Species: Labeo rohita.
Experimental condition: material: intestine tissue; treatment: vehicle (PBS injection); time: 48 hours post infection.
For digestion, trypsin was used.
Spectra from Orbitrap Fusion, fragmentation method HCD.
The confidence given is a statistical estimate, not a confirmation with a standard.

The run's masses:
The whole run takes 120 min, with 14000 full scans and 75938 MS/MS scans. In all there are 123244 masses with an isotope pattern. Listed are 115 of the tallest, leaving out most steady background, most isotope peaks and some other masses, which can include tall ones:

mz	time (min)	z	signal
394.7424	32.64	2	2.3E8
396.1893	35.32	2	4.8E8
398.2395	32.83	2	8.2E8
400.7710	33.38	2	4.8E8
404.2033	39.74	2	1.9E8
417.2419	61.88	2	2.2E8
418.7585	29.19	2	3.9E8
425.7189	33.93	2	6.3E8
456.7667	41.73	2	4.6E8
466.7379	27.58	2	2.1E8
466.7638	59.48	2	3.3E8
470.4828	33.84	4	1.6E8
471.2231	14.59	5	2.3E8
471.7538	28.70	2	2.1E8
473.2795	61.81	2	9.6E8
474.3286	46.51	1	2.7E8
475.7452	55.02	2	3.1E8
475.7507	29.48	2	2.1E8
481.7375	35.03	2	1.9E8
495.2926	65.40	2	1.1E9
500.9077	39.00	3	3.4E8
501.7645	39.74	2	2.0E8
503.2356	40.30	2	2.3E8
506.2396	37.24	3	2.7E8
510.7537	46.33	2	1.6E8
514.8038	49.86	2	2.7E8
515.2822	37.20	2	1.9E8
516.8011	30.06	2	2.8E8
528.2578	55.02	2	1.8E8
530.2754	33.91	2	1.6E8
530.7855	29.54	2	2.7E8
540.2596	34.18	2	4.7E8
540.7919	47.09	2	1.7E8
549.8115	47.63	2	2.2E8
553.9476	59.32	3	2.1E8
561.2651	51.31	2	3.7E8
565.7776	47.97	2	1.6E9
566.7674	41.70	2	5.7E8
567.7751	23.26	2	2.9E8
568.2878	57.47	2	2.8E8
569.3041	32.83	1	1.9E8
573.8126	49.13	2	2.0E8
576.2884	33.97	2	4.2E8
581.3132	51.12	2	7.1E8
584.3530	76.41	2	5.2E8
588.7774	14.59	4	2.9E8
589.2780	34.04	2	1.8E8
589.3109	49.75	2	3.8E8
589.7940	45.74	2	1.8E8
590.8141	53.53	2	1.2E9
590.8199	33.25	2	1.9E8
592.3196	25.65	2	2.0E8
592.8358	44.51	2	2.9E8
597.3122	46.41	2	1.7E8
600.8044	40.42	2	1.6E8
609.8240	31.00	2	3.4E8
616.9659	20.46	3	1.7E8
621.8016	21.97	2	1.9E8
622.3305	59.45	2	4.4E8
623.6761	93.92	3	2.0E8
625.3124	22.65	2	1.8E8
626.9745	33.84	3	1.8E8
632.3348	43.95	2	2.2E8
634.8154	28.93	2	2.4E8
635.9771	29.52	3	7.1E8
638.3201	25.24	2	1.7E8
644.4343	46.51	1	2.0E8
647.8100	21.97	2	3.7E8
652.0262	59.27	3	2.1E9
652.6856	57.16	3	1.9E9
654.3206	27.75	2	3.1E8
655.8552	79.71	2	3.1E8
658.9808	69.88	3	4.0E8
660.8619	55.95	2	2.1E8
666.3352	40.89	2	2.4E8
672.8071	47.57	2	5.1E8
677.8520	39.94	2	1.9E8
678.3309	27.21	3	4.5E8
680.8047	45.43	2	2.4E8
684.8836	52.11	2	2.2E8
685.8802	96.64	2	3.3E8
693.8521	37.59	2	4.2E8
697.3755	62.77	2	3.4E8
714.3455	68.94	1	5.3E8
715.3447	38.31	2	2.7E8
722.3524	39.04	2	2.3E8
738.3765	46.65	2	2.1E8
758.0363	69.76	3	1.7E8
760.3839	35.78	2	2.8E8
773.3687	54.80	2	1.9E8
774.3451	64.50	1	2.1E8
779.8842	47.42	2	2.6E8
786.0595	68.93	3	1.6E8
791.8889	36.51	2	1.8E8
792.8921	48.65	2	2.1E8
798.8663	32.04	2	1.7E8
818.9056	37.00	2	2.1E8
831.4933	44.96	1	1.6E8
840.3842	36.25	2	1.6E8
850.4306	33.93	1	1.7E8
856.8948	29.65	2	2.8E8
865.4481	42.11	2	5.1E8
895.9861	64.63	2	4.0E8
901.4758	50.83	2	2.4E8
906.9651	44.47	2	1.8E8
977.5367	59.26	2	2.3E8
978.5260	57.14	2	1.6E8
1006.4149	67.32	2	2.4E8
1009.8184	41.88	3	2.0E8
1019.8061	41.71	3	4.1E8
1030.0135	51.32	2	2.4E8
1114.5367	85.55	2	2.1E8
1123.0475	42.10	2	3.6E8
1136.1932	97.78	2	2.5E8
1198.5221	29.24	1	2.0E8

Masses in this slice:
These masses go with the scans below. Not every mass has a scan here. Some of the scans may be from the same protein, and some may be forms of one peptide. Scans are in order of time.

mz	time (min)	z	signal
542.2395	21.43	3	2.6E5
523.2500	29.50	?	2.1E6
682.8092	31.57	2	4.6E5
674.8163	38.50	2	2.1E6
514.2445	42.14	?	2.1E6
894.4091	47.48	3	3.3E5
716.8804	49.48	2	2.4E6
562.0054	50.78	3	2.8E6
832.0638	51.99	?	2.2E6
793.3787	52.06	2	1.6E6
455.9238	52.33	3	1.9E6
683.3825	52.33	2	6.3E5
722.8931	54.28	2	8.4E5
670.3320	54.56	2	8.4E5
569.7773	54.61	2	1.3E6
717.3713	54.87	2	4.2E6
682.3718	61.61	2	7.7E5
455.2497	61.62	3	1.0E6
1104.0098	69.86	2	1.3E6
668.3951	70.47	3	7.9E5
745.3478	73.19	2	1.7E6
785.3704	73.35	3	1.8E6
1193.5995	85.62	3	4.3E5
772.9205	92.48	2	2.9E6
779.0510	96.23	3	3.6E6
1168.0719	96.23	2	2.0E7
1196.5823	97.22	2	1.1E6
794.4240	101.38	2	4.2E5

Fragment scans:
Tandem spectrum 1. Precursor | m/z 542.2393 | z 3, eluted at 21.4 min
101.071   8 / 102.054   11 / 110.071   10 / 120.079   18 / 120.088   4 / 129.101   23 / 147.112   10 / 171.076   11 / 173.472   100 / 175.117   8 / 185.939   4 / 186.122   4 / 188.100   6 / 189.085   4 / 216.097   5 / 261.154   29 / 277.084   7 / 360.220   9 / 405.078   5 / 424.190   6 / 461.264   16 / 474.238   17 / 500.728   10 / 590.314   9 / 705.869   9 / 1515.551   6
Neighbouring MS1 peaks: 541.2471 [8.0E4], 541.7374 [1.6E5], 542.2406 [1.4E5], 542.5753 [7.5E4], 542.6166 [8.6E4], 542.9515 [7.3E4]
Best match: no confident match

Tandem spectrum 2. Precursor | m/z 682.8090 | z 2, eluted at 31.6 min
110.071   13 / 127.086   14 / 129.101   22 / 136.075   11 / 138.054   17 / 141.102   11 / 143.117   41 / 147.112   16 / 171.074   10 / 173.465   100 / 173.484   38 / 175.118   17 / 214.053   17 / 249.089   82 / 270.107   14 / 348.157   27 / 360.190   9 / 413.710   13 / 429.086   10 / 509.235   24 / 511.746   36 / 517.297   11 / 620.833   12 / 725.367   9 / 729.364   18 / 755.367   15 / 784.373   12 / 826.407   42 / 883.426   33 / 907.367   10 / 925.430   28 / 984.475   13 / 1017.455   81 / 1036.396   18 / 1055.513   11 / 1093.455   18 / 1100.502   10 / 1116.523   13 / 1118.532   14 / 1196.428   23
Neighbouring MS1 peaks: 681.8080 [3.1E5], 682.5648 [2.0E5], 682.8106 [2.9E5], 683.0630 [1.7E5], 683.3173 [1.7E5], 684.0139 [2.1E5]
Best match: TM(ox)VPC(cam)QDSPSVK (90%)
Source protein: Leukotriene A(4) hydrolase (ROHU_020063, A0A498N9T1)
Peaks accounted for:
y1-H2O	129.101
y1	147.112
b2	249.089
b3	348.157
y9(2+)	509.235
y5	517.297
y9	1017.455
y10	1116.523

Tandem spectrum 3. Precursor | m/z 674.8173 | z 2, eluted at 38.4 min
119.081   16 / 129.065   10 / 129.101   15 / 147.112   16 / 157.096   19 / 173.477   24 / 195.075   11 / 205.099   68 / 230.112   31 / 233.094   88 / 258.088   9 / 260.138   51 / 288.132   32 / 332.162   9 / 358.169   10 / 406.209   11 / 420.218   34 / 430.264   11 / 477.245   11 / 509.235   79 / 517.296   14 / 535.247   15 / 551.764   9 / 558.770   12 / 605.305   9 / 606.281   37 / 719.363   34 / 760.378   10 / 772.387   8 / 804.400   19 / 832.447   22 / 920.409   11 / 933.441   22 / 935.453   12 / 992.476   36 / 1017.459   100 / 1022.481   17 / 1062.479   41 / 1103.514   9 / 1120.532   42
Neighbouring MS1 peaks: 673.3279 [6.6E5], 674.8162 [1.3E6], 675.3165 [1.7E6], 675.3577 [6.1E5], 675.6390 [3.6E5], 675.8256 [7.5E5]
Against scan 2, the neutral mass is about 15.98 Da lighter. Recurring here: that scan's y1, y5, y9 and y9(2+).
Best match: TMVPC(cam)QDSPSVK (99%)
Source protein: Leukotriene A(4) hydrolase (ROHU_020063, A0A498N9T1)
Peaks accounted for:
y1-H2O	129.101
y1	147.112
a2	205.099
b2	233.094
int PC(cam)	258.088
b3	332.162
y4	430.264
y9(2+)	509.235
y5	517.296
y10(2+)	558.770
y7	760.378
y8	920.409
y9	1017.459
Probable co-eluting peptide: TWEEAQQAC(cam)VK (2+, m/z 675.31): b2 288.132, y3 406.209, y4 477.245, y5 605.305, y7 804.400, y8 933.441, y9 1062.479

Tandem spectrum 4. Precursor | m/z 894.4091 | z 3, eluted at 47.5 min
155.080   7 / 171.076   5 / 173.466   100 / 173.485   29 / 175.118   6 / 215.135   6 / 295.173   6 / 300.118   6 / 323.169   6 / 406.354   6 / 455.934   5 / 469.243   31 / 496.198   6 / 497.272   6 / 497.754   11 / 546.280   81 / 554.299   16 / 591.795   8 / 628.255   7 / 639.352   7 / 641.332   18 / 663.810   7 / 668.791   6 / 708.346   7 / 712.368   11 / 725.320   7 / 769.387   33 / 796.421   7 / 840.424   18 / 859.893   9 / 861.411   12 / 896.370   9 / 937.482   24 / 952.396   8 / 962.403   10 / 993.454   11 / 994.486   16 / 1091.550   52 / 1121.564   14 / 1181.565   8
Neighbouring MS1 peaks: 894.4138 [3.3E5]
Best match: unidentified

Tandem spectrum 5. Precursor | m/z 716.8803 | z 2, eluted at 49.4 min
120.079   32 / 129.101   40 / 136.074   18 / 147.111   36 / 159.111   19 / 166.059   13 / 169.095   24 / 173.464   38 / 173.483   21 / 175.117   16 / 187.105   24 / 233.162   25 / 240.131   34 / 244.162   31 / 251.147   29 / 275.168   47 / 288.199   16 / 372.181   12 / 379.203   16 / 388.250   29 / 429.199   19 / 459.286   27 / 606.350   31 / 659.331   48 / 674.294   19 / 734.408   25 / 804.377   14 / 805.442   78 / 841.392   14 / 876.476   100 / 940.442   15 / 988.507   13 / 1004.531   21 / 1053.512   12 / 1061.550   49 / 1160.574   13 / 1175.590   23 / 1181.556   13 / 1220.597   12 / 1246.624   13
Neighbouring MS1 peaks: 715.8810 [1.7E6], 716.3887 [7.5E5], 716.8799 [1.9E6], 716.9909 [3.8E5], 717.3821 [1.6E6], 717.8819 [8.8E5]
Best match: VSANGQAAQFALGAK (99%)
Source protein: Leukotriene A(4) hydrolase (ROHU_020063, A0A498N9T1)
Peaks accounted for:
F immonium	120.079
y1-H2O	129.101
y1	147.111
a2	159.111
b2-H2O	169.095
b2	187.105
b3-H2O	240.131
y3	275.168
b4	372.181
y4	388.250
b5	429.199
y5	459.286
y6	606.350
y7	734.408
y8	805.442
y9	876.476
y10	1004.531
y11	1061.550
y12	1175.590
y13	1246.624

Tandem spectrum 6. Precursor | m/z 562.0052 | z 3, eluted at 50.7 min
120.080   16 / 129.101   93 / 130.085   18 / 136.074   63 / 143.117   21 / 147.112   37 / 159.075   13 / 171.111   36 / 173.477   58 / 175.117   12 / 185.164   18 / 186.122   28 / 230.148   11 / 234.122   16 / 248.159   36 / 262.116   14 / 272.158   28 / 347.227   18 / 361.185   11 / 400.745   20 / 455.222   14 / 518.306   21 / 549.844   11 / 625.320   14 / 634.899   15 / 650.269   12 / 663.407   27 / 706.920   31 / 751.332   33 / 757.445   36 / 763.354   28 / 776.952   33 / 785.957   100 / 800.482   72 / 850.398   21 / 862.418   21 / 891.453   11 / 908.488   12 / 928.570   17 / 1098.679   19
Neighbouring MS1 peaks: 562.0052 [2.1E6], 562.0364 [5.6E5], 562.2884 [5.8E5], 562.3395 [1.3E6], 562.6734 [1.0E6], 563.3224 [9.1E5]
Best match: IGTSGGIGLKPGTVVVTK (99%)
Source protein: Uridine phosphorylase (ROHU_005734, A0A498MVF6)
Peaks accounted for:
y1-H2O	129.101
y1-NH3	130.085
a2	143.117
y1	147.112
int GT	159.075
b2	171.111
y2-H2O	230.148
y2	248.159
b3	272.158
y3	347.227
y8(2+)	400.745
b6-H2O	455.222
y11(2+)	549.844
b8-H2O	625.320
y13(2+)	634.899
y14(2+)	663.407
y15(2+)	706.920
y16(2+)	757.445
y17-H2O(2+)	776.952
y17(2+)	785.957
y8	800.482
y9	928.570
y11	1098.679

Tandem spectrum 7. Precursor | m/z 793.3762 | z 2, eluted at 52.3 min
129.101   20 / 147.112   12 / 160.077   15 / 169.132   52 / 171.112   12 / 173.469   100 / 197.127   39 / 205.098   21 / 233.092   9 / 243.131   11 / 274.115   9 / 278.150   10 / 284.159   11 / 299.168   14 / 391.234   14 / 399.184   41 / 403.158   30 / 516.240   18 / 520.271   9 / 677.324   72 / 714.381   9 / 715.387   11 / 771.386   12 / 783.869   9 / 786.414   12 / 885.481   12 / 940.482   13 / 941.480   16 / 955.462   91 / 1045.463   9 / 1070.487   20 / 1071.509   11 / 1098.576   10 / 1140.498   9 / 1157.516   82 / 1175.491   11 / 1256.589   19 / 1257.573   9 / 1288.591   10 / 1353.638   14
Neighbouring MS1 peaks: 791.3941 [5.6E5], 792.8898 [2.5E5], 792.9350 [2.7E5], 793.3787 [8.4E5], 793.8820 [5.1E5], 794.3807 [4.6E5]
Best match: MTPVSDPSSYSSLSK (99%)
Source protein: Leukotriene A(4) hydrolase (ROHU_020063, A0A498N9T1)
Peaks accounted for:
y1-H2O	129.101
y1	147.112
int PV-CO	169.132
int PV	197.127
a2	205.098
b2	233.092
int PVS	284.159
int PVSD	399.184
b5	516.240
y13(2+)	677.324
y7	771.386
y9	955.462
y10	1070.487
y11-NH3	1140.498
y11	1157.516
y12	1256.589
y13	1353.638

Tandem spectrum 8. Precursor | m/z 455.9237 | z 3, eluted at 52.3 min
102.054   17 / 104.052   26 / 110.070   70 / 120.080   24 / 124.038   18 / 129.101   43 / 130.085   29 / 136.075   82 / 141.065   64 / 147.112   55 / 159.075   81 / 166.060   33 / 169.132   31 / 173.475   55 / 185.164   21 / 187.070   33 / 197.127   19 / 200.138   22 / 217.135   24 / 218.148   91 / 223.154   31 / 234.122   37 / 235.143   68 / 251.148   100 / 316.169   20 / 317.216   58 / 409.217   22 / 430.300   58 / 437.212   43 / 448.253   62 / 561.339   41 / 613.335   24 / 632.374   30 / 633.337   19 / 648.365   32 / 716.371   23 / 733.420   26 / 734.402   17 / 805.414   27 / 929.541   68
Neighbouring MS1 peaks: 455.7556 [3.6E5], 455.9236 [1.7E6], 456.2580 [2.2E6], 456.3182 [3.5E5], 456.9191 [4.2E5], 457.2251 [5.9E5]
Best match: GELHPVTAMLVAK (99%)
Source protein: Leukotriene A(4) hydrolase (ROHU_020063, A0A498N9T1)
Peaks accounted for:
E immonium	102.054
M immonium	104.052
H immonium	110.070
y1-H2O	129.101
y1-NH3	130.085
y1	147.112
a2	159.075
int PV-CO	169.132
b2	187.070
int PV	197.127
y2-H2O	200.138
y2	218.148
int LH-CO	223.154
int LH	251.148
int AML	316.169
y3	317.216
a4	409.217
y4	430.300
b4	437.212
y5	561.339
int PVTAML	613.335
y6	632.374
b6	633.337
b7-H2O	716.371
y7	733.420
b8	805.414
y9	929.541

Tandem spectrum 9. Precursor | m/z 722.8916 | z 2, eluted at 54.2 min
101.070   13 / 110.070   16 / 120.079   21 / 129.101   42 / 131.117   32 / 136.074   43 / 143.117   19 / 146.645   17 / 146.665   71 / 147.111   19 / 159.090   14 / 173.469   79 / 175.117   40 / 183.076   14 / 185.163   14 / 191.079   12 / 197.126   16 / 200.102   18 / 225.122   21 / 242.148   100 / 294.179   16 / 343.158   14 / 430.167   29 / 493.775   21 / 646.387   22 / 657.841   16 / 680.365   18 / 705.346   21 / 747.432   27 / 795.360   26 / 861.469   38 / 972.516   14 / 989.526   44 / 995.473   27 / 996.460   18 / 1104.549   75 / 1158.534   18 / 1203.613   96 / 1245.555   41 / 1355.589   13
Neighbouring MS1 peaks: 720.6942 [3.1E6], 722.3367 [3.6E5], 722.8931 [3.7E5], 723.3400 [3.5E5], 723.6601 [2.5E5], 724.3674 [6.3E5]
Best match: LQVDQNTGSLTIR (99%)
Source protein: T-lymphocyte surface antigen Ly-9 (H4Q32_030028, A0ABQ8KZ38)
Peaks accounted for:
Q immonium	101.070
y1	175.117
b2-NH3	225.122
b2	242.148
int QVD	343.158
y6	646.387
y7	747.432
y8	861.469
y9	989.526
y10	1104.549
y11	1203.613

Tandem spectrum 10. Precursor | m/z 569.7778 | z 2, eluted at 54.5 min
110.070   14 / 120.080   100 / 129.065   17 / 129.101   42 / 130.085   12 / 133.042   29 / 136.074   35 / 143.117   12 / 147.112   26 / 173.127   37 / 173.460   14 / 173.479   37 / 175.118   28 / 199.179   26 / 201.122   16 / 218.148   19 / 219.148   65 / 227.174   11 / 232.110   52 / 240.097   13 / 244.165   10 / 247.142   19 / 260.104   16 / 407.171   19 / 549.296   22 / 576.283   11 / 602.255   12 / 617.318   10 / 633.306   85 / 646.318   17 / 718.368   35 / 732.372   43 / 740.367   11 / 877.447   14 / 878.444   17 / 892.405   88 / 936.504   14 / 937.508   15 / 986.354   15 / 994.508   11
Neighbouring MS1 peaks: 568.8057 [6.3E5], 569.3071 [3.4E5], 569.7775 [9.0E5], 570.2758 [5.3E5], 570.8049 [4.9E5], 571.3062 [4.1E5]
Best match: FVC(cam)VGGSAWR (99%)
Source protein: Uridine phosphorylase (ROHU_005734, A0A498MVF6)
Peaks accounted for:
F immonium	120.080
C(cam) immonium	133.042
y1	175.118
a2	219.148
int VC(cam)-CO	232.110
b2	247.142
int VC(cam)	260.104
b3	407.171
y5	576.283
y6	633.306
y7	732.372
y8	892.405

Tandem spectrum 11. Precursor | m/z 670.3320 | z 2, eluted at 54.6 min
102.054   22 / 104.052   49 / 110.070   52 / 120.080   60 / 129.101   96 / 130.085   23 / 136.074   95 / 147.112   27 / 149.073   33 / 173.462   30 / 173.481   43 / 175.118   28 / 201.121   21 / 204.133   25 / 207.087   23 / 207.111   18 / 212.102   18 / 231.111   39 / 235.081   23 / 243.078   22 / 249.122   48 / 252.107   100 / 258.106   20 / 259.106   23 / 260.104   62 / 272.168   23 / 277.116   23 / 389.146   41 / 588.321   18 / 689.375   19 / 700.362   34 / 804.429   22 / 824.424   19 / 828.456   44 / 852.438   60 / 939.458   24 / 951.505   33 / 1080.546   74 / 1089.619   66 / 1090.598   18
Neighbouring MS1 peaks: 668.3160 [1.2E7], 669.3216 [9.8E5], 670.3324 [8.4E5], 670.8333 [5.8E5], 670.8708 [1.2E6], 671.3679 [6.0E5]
Best match: MQEVYQLSDVK (99%)
Source protein: Leukotriene A(4) hydrolase (ROHU_020063, A0A498N9T1)
Peaks accounted for:
E immonium	102.054
M immonium	104.052
y1-H2O	129.101
y1-NH3	130.085
Y immonium	136.074
y1	147.112
b2-NH3	243.078
b2	260.104
b3	389.146
y6	689.375
y7	852.438
y8	951.505
y9	1080.546

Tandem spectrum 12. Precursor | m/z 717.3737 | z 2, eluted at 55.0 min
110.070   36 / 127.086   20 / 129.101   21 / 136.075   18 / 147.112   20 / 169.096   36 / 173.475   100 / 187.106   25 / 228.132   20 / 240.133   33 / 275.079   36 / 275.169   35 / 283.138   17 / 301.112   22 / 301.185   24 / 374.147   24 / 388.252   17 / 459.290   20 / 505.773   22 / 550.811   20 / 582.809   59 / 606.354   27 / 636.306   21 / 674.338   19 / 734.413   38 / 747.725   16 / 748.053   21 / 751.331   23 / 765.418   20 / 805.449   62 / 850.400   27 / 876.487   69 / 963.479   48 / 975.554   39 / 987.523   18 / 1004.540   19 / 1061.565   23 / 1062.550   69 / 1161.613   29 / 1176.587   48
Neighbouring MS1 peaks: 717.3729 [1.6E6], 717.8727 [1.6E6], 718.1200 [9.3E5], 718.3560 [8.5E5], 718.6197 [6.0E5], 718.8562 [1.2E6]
Compared with scan 5, this peptide measures about 0.99 Da heavier. Shared peaks include scan 5's y4, y5, y6, y7, y8, y9, y10 and y11. Shifted by that mass: scan 5's y12 to 1176.587.
Best match: VSAN(deam)GQAAQFALGAK (95%)
Source protein: Leukotriene A(4) hydrolase (ROHU_020063, A0A498N9T1)
Peaks accounted for:
y1-H2O	129.101
y1	147.112
b2-H2O	169.096
b2	187.106
b3-H2O	240.133
y3	275.169
int N(deam)GQ	301.112
y4	388.252
y5	459.290
y6	606.354
y7	734.413
y8	805.449
y9	876.487
y10-NH3	987.523
y10	1004.540
y11	1061.565
y12	1176.587

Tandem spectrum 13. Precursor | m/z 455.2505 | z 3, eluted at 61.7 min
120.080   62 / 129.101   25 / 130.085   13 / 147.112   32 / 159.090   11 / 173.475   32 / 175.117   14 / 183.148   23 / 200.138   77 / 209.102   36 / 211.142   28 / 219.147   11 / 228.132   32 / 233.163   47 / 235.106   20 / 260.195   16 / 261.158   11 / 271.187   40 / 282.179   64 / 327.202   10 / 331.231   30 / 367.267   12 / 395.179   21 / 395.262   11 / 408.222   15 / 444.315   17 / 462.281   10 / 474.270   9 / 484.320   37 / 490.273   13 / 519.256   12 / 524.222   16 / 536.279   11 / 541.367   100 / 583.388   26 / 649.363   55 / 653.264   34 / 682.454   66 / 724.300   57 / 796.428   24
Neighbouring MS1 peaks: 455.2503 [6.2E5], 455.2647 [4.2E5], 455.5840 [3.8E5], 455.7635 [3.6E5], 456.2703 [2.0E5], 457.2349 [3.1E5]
Best match: AHWEEAVPLALK (99%)
Source protein: Leukotriene A(4) hydrolase (ROHU_020063, A0A498N9T1)
Peaks accounted for:
y1-H2O	129.101
y1-NH3	130.085
y1	147.112
W immonium	159.090
b2	209.102
y2	260.195
y5(2+)	271.187
int PLA	282.179
y3	331.231
b3	395.179
int PLAL	395.262
y4	444.315
b4	524.222
y5	541.367
b5	653.264
b6	724.300
Probable co-eluting peptide: LFLQNFK (2+, m/z 455.26): b2 261.158, y3 408.222, y4 536.279, y5 649.363, y6 796.428

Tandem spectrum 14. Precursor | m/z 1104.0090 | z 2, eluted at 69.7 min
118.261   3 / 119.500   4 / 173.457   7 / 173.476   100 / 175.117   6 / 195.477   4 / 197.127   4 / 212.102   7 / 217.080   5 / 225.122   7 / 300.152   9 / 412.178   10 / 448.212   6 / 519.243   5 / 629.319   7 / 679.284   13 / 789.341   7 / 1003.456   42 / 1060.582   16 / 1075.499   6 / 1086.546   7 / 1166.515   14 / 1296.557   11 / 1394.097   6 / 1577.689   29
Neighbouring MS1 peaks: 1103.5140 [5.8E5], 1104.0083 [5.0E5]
Best match: ELGLSEPNAEYPNIC(cam)AGTDR at M+1 (90%)
Source protein: Uridine phosphorylase (ROHU_005734, A0A498MVF6)
Peaks accounted for:
y1	175.117
int PN	212.102
int SE	217.080
b2-H2O	225.122
b3	300.152
int EPNA	412.178
y4	448.212
y5	519.243
y6	679.284
y14(2+)	789.341
y9	1003.456
y10	1166.515
y14	1577.689

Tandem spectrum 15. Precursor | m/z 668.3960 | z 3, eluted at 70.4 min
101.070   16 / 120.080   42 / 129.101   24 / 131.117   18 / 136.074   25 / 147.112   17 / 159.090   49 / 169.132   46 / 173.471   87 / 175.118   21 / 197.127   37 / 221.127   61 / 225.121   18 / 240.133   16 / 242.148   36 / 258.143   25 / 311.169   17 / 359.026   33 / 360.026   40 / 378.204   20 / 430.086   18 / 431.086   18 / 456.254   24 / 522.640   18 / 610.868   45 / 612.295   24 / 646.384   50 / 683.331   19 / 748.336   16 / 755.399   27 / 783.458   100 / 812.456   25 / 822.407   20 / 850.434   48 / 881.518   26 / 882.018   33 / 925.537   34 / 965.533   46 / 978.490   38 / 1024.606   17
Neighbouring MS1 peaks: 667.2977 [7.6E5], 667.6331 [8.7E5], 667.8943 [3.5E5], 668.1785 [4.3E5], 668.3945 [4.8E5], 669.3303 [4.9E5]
Best match: IQPVPVQNYLLRPGAPLK (60%)
Source protein: Glutathione synthetase (H4Q32_015986, A0ABQ8LGW1), if the peptide is right
Peaks accounted for:
Q immonium	101.070
y1-H2O	129.101
Y immonium	136.074
y1	147.112
b2-NH3	225.121
b2	242.148
y14(2+)	783.458
y16(2+)	881.518
y16(2+)+i	882.018

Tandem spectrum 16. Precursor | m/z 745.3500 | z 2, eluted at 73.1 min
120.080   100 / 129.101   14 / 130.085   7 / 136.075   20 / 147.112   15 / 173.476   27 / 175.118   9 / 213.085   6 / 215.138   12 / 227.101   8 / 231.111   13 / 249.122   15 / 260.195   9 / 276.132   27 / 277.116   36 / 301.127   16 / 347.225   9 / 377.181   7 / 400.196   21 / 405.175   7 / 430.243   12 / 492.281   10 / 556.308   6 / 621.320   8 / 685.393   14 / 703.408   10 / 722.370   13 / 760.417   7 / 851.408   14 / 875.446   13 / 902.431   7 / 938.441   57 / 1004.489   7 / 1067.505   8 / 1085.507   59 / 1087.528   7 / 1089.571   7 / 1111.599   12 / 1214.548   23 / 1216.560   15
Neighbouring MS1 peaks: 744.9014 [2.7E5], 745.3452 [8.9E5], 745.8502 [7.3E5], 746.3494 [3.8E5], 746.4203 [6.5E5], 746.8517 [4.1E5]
Best match: GAFEFSETETMLK (99%)
Source protein: Leukotriene A(4) hydrolase (ROHU_020063, A0A498N9T1)
Peaks accounted for:
F immonium	120.080
y1-H2O	129.101
y1-NH3	130.085
y1	147.112
int FE-CO	249.122
y2	260.195
b3	276.132
int FE	277.116
a4	377.181
b4	405.175
y4	492.281
y5	621.320
y6	722.370
y7	851.408
y8	938.441
y9-H2O	1067.505
y9	1085.507
y10	1214.548

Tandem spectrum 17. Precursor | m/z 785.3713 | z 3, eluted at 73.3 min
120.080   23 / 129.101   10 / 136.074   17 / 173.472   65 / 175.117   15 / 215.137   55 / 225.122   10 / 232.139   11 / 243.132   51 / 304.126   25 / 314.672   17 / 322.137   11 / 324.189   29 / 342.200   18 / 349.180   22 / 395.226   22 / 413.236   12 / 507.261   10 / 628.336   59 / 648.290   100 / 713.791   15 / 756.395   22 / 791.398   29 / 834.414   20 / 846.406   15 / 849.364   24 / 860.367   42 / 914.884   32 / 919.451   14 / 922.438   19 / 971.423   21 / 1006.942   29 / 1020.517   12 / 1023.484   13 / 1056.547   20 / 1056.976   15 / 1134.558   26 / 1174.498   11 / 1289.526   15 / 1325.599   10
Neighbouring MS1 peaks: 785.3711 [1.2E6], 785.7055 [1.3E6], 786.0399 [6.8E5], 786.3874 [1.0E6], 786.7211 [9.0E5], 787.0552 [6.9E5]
Best match: ELVALMSALHDGQEPDPSDSSR (99%)
Source protein: Leukotriene A(4) hydrolase (ROHU_020063, A0A498N9T1)
Peaks accounted for:
y1	175.117
a2	215.137
b2-H2O	225.122
b2	243.132
b3-H2O	324.189
b3	342.200
y3	349.180
b4-H2O	395.226
b4	413.236
y6	648.290
y13(2+)	713.791
y16(2+)	849.364
y8	860.367
y17(2+)	914.884
y18(2+)	971.423
y19(2+)	1006.942
y11	1174.498

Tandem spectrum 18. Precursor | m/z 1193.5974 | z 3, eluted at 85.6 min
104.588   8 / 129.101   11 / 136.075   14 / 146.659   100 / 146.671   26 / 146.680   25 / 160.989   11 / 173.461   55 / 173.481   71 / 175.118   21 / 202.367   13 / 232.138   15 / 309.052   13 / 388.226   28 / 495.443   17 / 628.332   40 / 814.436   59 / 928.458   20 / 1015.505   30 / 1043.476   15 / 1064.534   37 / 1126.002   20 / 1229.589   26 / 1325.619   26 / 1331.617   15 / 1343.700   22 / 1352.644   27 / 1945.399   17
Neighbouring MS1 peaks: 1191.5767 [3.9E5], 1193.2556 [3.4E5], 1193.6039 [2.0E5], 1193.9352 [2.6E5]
Best match: LYTKPQNLSDAYGPPSN(deam)FLEIDVSNPETVGVGR (40%); else LYTKPQNLSDAYGPPSNFLEIDVSNPETVGVGR at M+1 (15%)
Source protein: Sorting nexin-3 (ROHU_027262, A0A498LKX7), if the peptide is right
Peaks accounted for under the best match:
Y immonium	136.075
y1	175.118
y2	232.138
y4	388.226
y8	814.436
y10	1015.505
y20(2+)	1064.534
y12	1229.589

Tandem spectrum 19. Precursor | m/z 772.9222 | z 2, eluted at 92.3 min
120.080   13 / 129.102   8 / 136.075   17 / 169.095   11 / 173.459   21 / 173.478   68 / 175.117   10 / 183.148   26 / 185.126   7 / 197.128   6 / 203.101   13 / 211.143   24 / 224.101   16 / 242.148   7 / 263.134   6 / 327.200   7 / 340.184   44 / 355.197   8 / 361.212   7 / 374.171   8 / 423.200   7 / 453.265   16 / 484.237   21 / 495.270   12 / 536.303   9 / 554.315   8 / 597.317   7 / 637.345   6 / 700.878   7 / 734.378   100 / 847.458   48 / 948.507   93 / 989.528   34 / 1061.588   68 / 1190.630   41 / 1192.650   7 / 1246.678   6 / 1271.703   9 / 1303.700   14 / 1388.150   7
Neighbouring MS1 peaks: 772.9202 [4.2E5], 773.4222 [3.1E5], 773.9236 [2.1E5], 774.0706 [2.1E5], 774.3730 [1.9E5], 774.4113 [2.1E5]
Best match: GSPLEITLPFEVSR (99%)
Source protein: Leukotriene A(4) hydrolase (ROHU_020063, A0A498N9T1)
Peaks accounted for:
F immonium	120.080
y1	175.117
int PL-CO	183.148
int PL	211.143
b3-H2O	224.101
a4	327.200
int PLE	340.184
b4	355.197
y3	361.212
int PFE	374.171
int PLEI	453.265
b5	484.237
int PLEIT	554.315
b6	597.317
y12(2+)	700.878
y6	734.378
y7	847.458
y8	948.507
y9	1061.588
y10	1190.630
y11	1303.700

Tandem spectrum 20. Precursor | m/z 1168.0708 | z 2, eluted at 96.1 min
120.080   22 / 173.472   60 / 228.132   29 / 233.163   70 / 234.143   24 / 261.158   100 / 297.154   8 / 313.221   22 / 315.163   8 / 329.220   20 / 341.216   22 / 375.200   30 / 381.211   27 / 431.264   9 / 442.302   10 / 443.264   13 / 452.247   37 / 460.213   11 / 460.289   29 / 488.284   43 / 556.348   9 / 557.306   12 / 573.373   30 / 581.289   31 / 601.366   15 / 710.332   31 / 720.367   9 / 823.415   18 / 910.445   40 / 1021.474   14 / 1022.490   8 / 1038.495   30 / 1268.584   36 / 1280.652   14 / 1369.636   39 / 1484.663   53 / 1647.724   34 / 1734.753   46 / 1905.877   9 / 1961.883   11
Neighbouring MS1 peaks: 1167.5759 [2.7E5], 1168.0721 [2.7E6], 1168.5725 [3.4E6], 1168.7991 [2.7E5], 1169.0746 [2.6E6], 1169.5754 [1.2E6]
Best match: LFIGGLSYDTTEQSLEEAFSK (99%)
Source protein: Cold-inducible RNA-binding B-like isoform X1 (ROHU_036852, A0A498MH85)
Peaks accounted for:
F immonium	120.080
int IGG	228.132
a2	233.163
y2	234.143
b2	261.158
int GGLS	315.163
int IGGL	341.216
int FIGG	375.200
y3	381.211
b4	431.264
y4	452.247
a5	460.289
b5	488.284
a6	573.373
y5	581.289
b6	601.366
y6	710.332
y7	823.415
y8	910.445
y9-NH3	1021.474
y9	1038.495
y11	1268.584
y12	1369.636
y13	1484.663
y14	1647.724
y15	1734.753
y18	1961.883

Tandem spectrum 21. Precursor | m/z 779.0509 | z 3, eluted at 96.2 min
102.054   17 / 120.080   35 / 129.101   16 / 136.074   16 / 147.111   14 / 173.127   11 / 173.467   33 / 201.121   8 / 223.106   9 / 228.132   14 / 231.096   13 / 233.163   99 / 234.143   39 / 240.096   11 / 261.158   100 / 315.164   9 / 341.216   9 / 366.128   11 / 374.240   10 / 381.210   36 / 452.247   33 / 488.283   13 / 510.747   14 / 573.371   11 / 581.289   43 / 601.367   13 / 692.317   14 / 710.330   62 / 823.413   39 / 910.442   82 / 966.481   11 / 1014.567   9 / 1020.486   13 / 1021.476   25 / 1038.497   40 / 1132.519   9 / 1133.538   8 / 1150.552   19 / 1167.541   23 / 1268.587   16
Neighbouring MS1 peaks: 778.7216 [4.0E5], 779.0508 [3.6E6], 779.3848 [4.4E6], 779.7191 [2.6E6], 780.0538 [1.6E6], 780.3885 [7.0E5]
Same neutral mass as scan 20, in a different charge state and at about the same time. Recurring here: that scan's y3, y4, y5, y6, y7, y8, y9 and y11.
Best match: LFIGGLSYDTTEQSLEEAFSK (99%)
Source protein: Cold-inducible RNA-binding B-like isoform X1 (ROHU_036852, A0A498MH85)
Peaks accounted for:
E immonium	102.054
F immonium	120.080
y1-H2O	129.101
Y immonium	136.074
y1	147.111
int LS-CO	173.127
int LS	201.121
int IGG	228.132
int TE	231.096
a2	233.163
y2	234.143
b2	261.158
int GGLS	315.164
int IGGL	341.216
int SYD	366.128
b3	374.240
y3	381.210
y4	452.247
b5	488.283
y9-H2O(2+)	510.747
a6	573.371
y5	581.289
b6	601.367
y6-H2O	692.317
y6	710.330
y7	823.413
y8	910.442
b9	966.481
y9-H2O	1020.486
y9-NH3	1021.476
y9	1038.497
y10	1167.541
y11	1268.587

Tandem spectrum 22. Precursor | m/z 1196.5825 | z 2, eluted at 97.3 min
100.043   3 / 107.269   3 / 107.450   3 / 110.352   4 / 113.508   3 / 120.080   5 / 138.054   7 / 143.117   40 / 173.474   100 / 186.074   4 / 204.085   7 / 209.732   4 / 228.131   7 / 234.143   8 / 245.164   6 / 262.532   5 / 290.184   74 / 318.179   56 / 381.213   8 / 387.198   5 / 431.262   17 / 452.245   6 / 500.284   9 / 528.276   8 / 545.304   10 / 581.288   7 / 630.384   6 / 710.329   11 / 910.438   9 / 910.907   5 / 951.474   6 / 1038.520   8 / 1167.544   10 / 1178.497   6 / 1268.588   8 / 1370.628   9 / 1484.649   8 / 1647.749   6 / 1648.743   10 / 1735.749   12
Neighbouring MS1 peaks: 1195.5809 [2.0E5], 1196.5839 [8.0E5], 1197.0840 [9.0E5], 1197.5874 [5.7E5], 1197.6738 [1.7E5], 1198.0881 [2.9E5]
Relative to scan 21, the neutral mass is about 57.02 Da heavier. Shared peaks include that scan's y2, y3, y4, y5, y6, y8, y10 and y11. Shifted by that mass: scan 21's b2 to 318.179, b3 to 431.262, b5 to 545.304.
Best match: (cam)-LFIGGLSYDTTEQSLEEAFSK (70%)
Source protein: Cold-inducible RNA-binding B-like isoform X1 (ROHU_036852, A0A498MH85), if the peptide is right
Peaks accounted for:
F immonium	120.080
a1	143.117
int IGG	228.131
y2	234.143
a2	290.184
b2	318.179
y3	381.213
b3	431.262
y4	452.245
b5	545.304
y5	581.288
y6	710.329
y8	910.438
y10	1167.544
y11	1268.588
y13	1484.649

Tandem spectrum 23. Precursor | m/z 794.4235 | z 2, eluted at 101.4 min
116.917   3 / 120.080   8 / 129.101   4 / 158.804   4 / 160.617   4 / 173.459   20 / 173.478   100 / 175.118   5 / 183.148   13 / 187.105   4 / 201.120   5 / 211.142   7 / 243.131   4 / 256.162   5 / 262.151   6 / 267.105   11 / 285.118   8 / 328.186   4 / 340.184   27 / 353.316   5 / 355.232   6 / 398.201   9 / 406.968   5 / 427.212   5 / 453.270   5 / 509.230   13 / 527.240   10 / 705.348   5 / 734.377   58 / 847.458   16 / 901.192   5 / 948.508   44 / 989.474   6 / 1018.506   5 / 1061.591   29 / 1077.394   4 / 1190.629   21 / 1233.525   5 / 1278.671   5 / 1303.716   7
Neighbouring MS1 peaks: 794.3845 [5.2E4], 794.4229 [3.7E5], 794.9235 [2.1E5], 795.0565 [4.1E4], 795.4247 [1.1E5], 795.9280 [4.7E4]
Compared with scan 19, this peptide measures about 43.00 Da heavier. Shared peaks include that scan's y1, y6, y7, y8, y9, y10 and y11. Moved by the same mass: that scan's b4 to 398.201, b5 to 527.240.
Best match: (carb)-GSPLEITLPFEVSR (75%)
Source protein: Leukotriene A(4) hydrolase (ROHU_020063, A0A498N9T1), if the peptide is right
Peaks accounted for:
F immonium	120.080
y1	175.118
int PL-CO	183.148
int VS	187.105
int PL	211.142
int LE	243.131
y2	262.151
b3-H2O	267.105
b3	285.118
int PLE	340.184
b4	398.201
int PLEI	453.270
b5-H2O	509.230
b5	527.240
y6	734.377
y7	847.458
y8	948.508
y9	1061.591
y10	1190.629
y11	1303.716

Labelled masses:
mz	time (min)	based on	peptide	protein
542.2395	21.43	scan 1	not assigned	-
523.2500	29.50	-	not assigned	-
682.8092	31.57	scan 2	TM(ox)VPC(cam)QDSPSVK	Leukotriene A(4) hydrolase (A0A498N9T1)
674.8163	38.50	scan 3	TMVPC(cam)QDSPSVK	Leukotriene A(4) hydrolase (A0A498N9T1)
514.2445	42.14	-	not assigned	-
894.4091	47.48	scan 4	not assigned	-
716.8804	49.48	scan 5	VSANGQAAQFALGAK	Leukotriene A(4) hydrolase (A0A498N9T1)
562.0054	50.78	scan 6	IGTSGGIGLKPGTVVVTK	Uridine phosphorylase (A0A498MVF6)
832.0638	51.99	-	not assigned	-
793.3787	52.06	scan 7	MTPVSDPSSYSSLSK	Leukotriene A(4) hydrolase (A0A498N9T1)
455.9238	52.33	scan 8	GELHPVTAMLVAK	Leukotriene A(4) hydrolase (A0A498N9T1)
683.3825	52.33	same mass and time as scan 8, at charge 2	GELHPVTAMLVAK	Leukotriene A(4) hydrolase (A0A498N9T1)
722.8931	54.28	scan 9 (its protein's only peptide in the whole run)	LQVDQNTGSLTIR	T-lymphocyte surface antigen Ly-9 (A0ABQ8KZ38) (rests on one peptide)
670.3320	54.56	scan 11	MQEVYQLSDVK	Leukotriene A(4) hydrolase (A0A498N9T1)
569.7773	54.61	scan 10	FVC(cam)VGGSAWR	Uridine phosphorylase (A0A498MVF6)
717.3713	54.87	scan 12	VSAN(deam)GQAAQFALGAK	Leukotriene A(4) hydrolase (A0A498N9T1)
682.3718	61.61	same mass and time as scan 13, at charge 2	AHWEEAVPLALK	Leukotriene A(4) hydrolase (A0A498N9T1)
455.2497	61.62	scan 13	AHWEEAVPLALK	Leukotriene A(4) hydrolase (A0A498N9T1)
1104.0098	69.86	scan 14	ELGLSEPNAEYPNIC(cam)AGTDR at M+1	Uridine phosphorylase (A0A498MVF6)
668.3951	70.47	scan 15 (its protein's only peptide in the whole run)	IQPVPVQNYLLRPGAPLK (uncertain)	Glutathione synthetase (A0ABQ8LGW1), if the peptide is right (rests on one peptide)
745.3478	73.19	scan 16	GAFEFSETETMLK	Leukotriene A(4) hydrolase (A0A498N9T1)
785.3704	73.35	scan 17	ELVALMSALHDGQEPDPSDSSR	Leukotriene A(4) hydrolase (A0A498N9T1)
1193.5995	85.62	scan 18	LYTKPQNLSDAYGPPSN(deam)FLEIDVSNPETVGVGR (only a guess)	Sorting nexin-3 (A0A498LKX7), if the peptide is right
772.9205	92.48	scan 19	GSPLEITLPFEVSR	Leukotriene A(4) hydrolase (A0A498N9T1)
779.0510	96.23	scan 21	LFIGGLSYDTTEQSLEEAFSK	Cold-inducible RNA-binding B-like isoform X1 (A0A498MH85)
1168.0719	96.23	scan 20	LFIGGLSYDTTEQSLEEAFSK	Cold-inducible RNA-binding B-like isoform X1 (A0A498MH85)
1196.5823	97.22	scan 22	(cam)-LFIGGLSYDTTEQSLEEAFSK (uncertain)	Cold-inducible RNA-binding B-like isoform X1 (A0A498MH85), if the peptide is right
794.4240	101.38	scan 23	(carb)-GSPLEITLPFEVSR (uncertain)	Leukotriene A(4) hydrolase (A0A498N9T1), if the peptide is right

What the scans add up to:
- Scans 2, 3, 5, 7, 8, 11, 12, 13, 16, 17 and 19: 9 peptides of Leukotriene A(4) hydrolase (ROHU_020063, A0A498N9T1). These scans cover residues 1-15, 64-78, 83-96, 142-153, 165-186, 230-242, 520-530, 545-556 and 593-605 of its 611 residues. Scan 23 may belong here too.
- Scans 6, 10 and 14: 3 peptides of Uridine phosphorylase (ROHU_005734, A0A498MVF6). These scans cover residues 199-208, 219-238 and 281-298 of its 455 residues.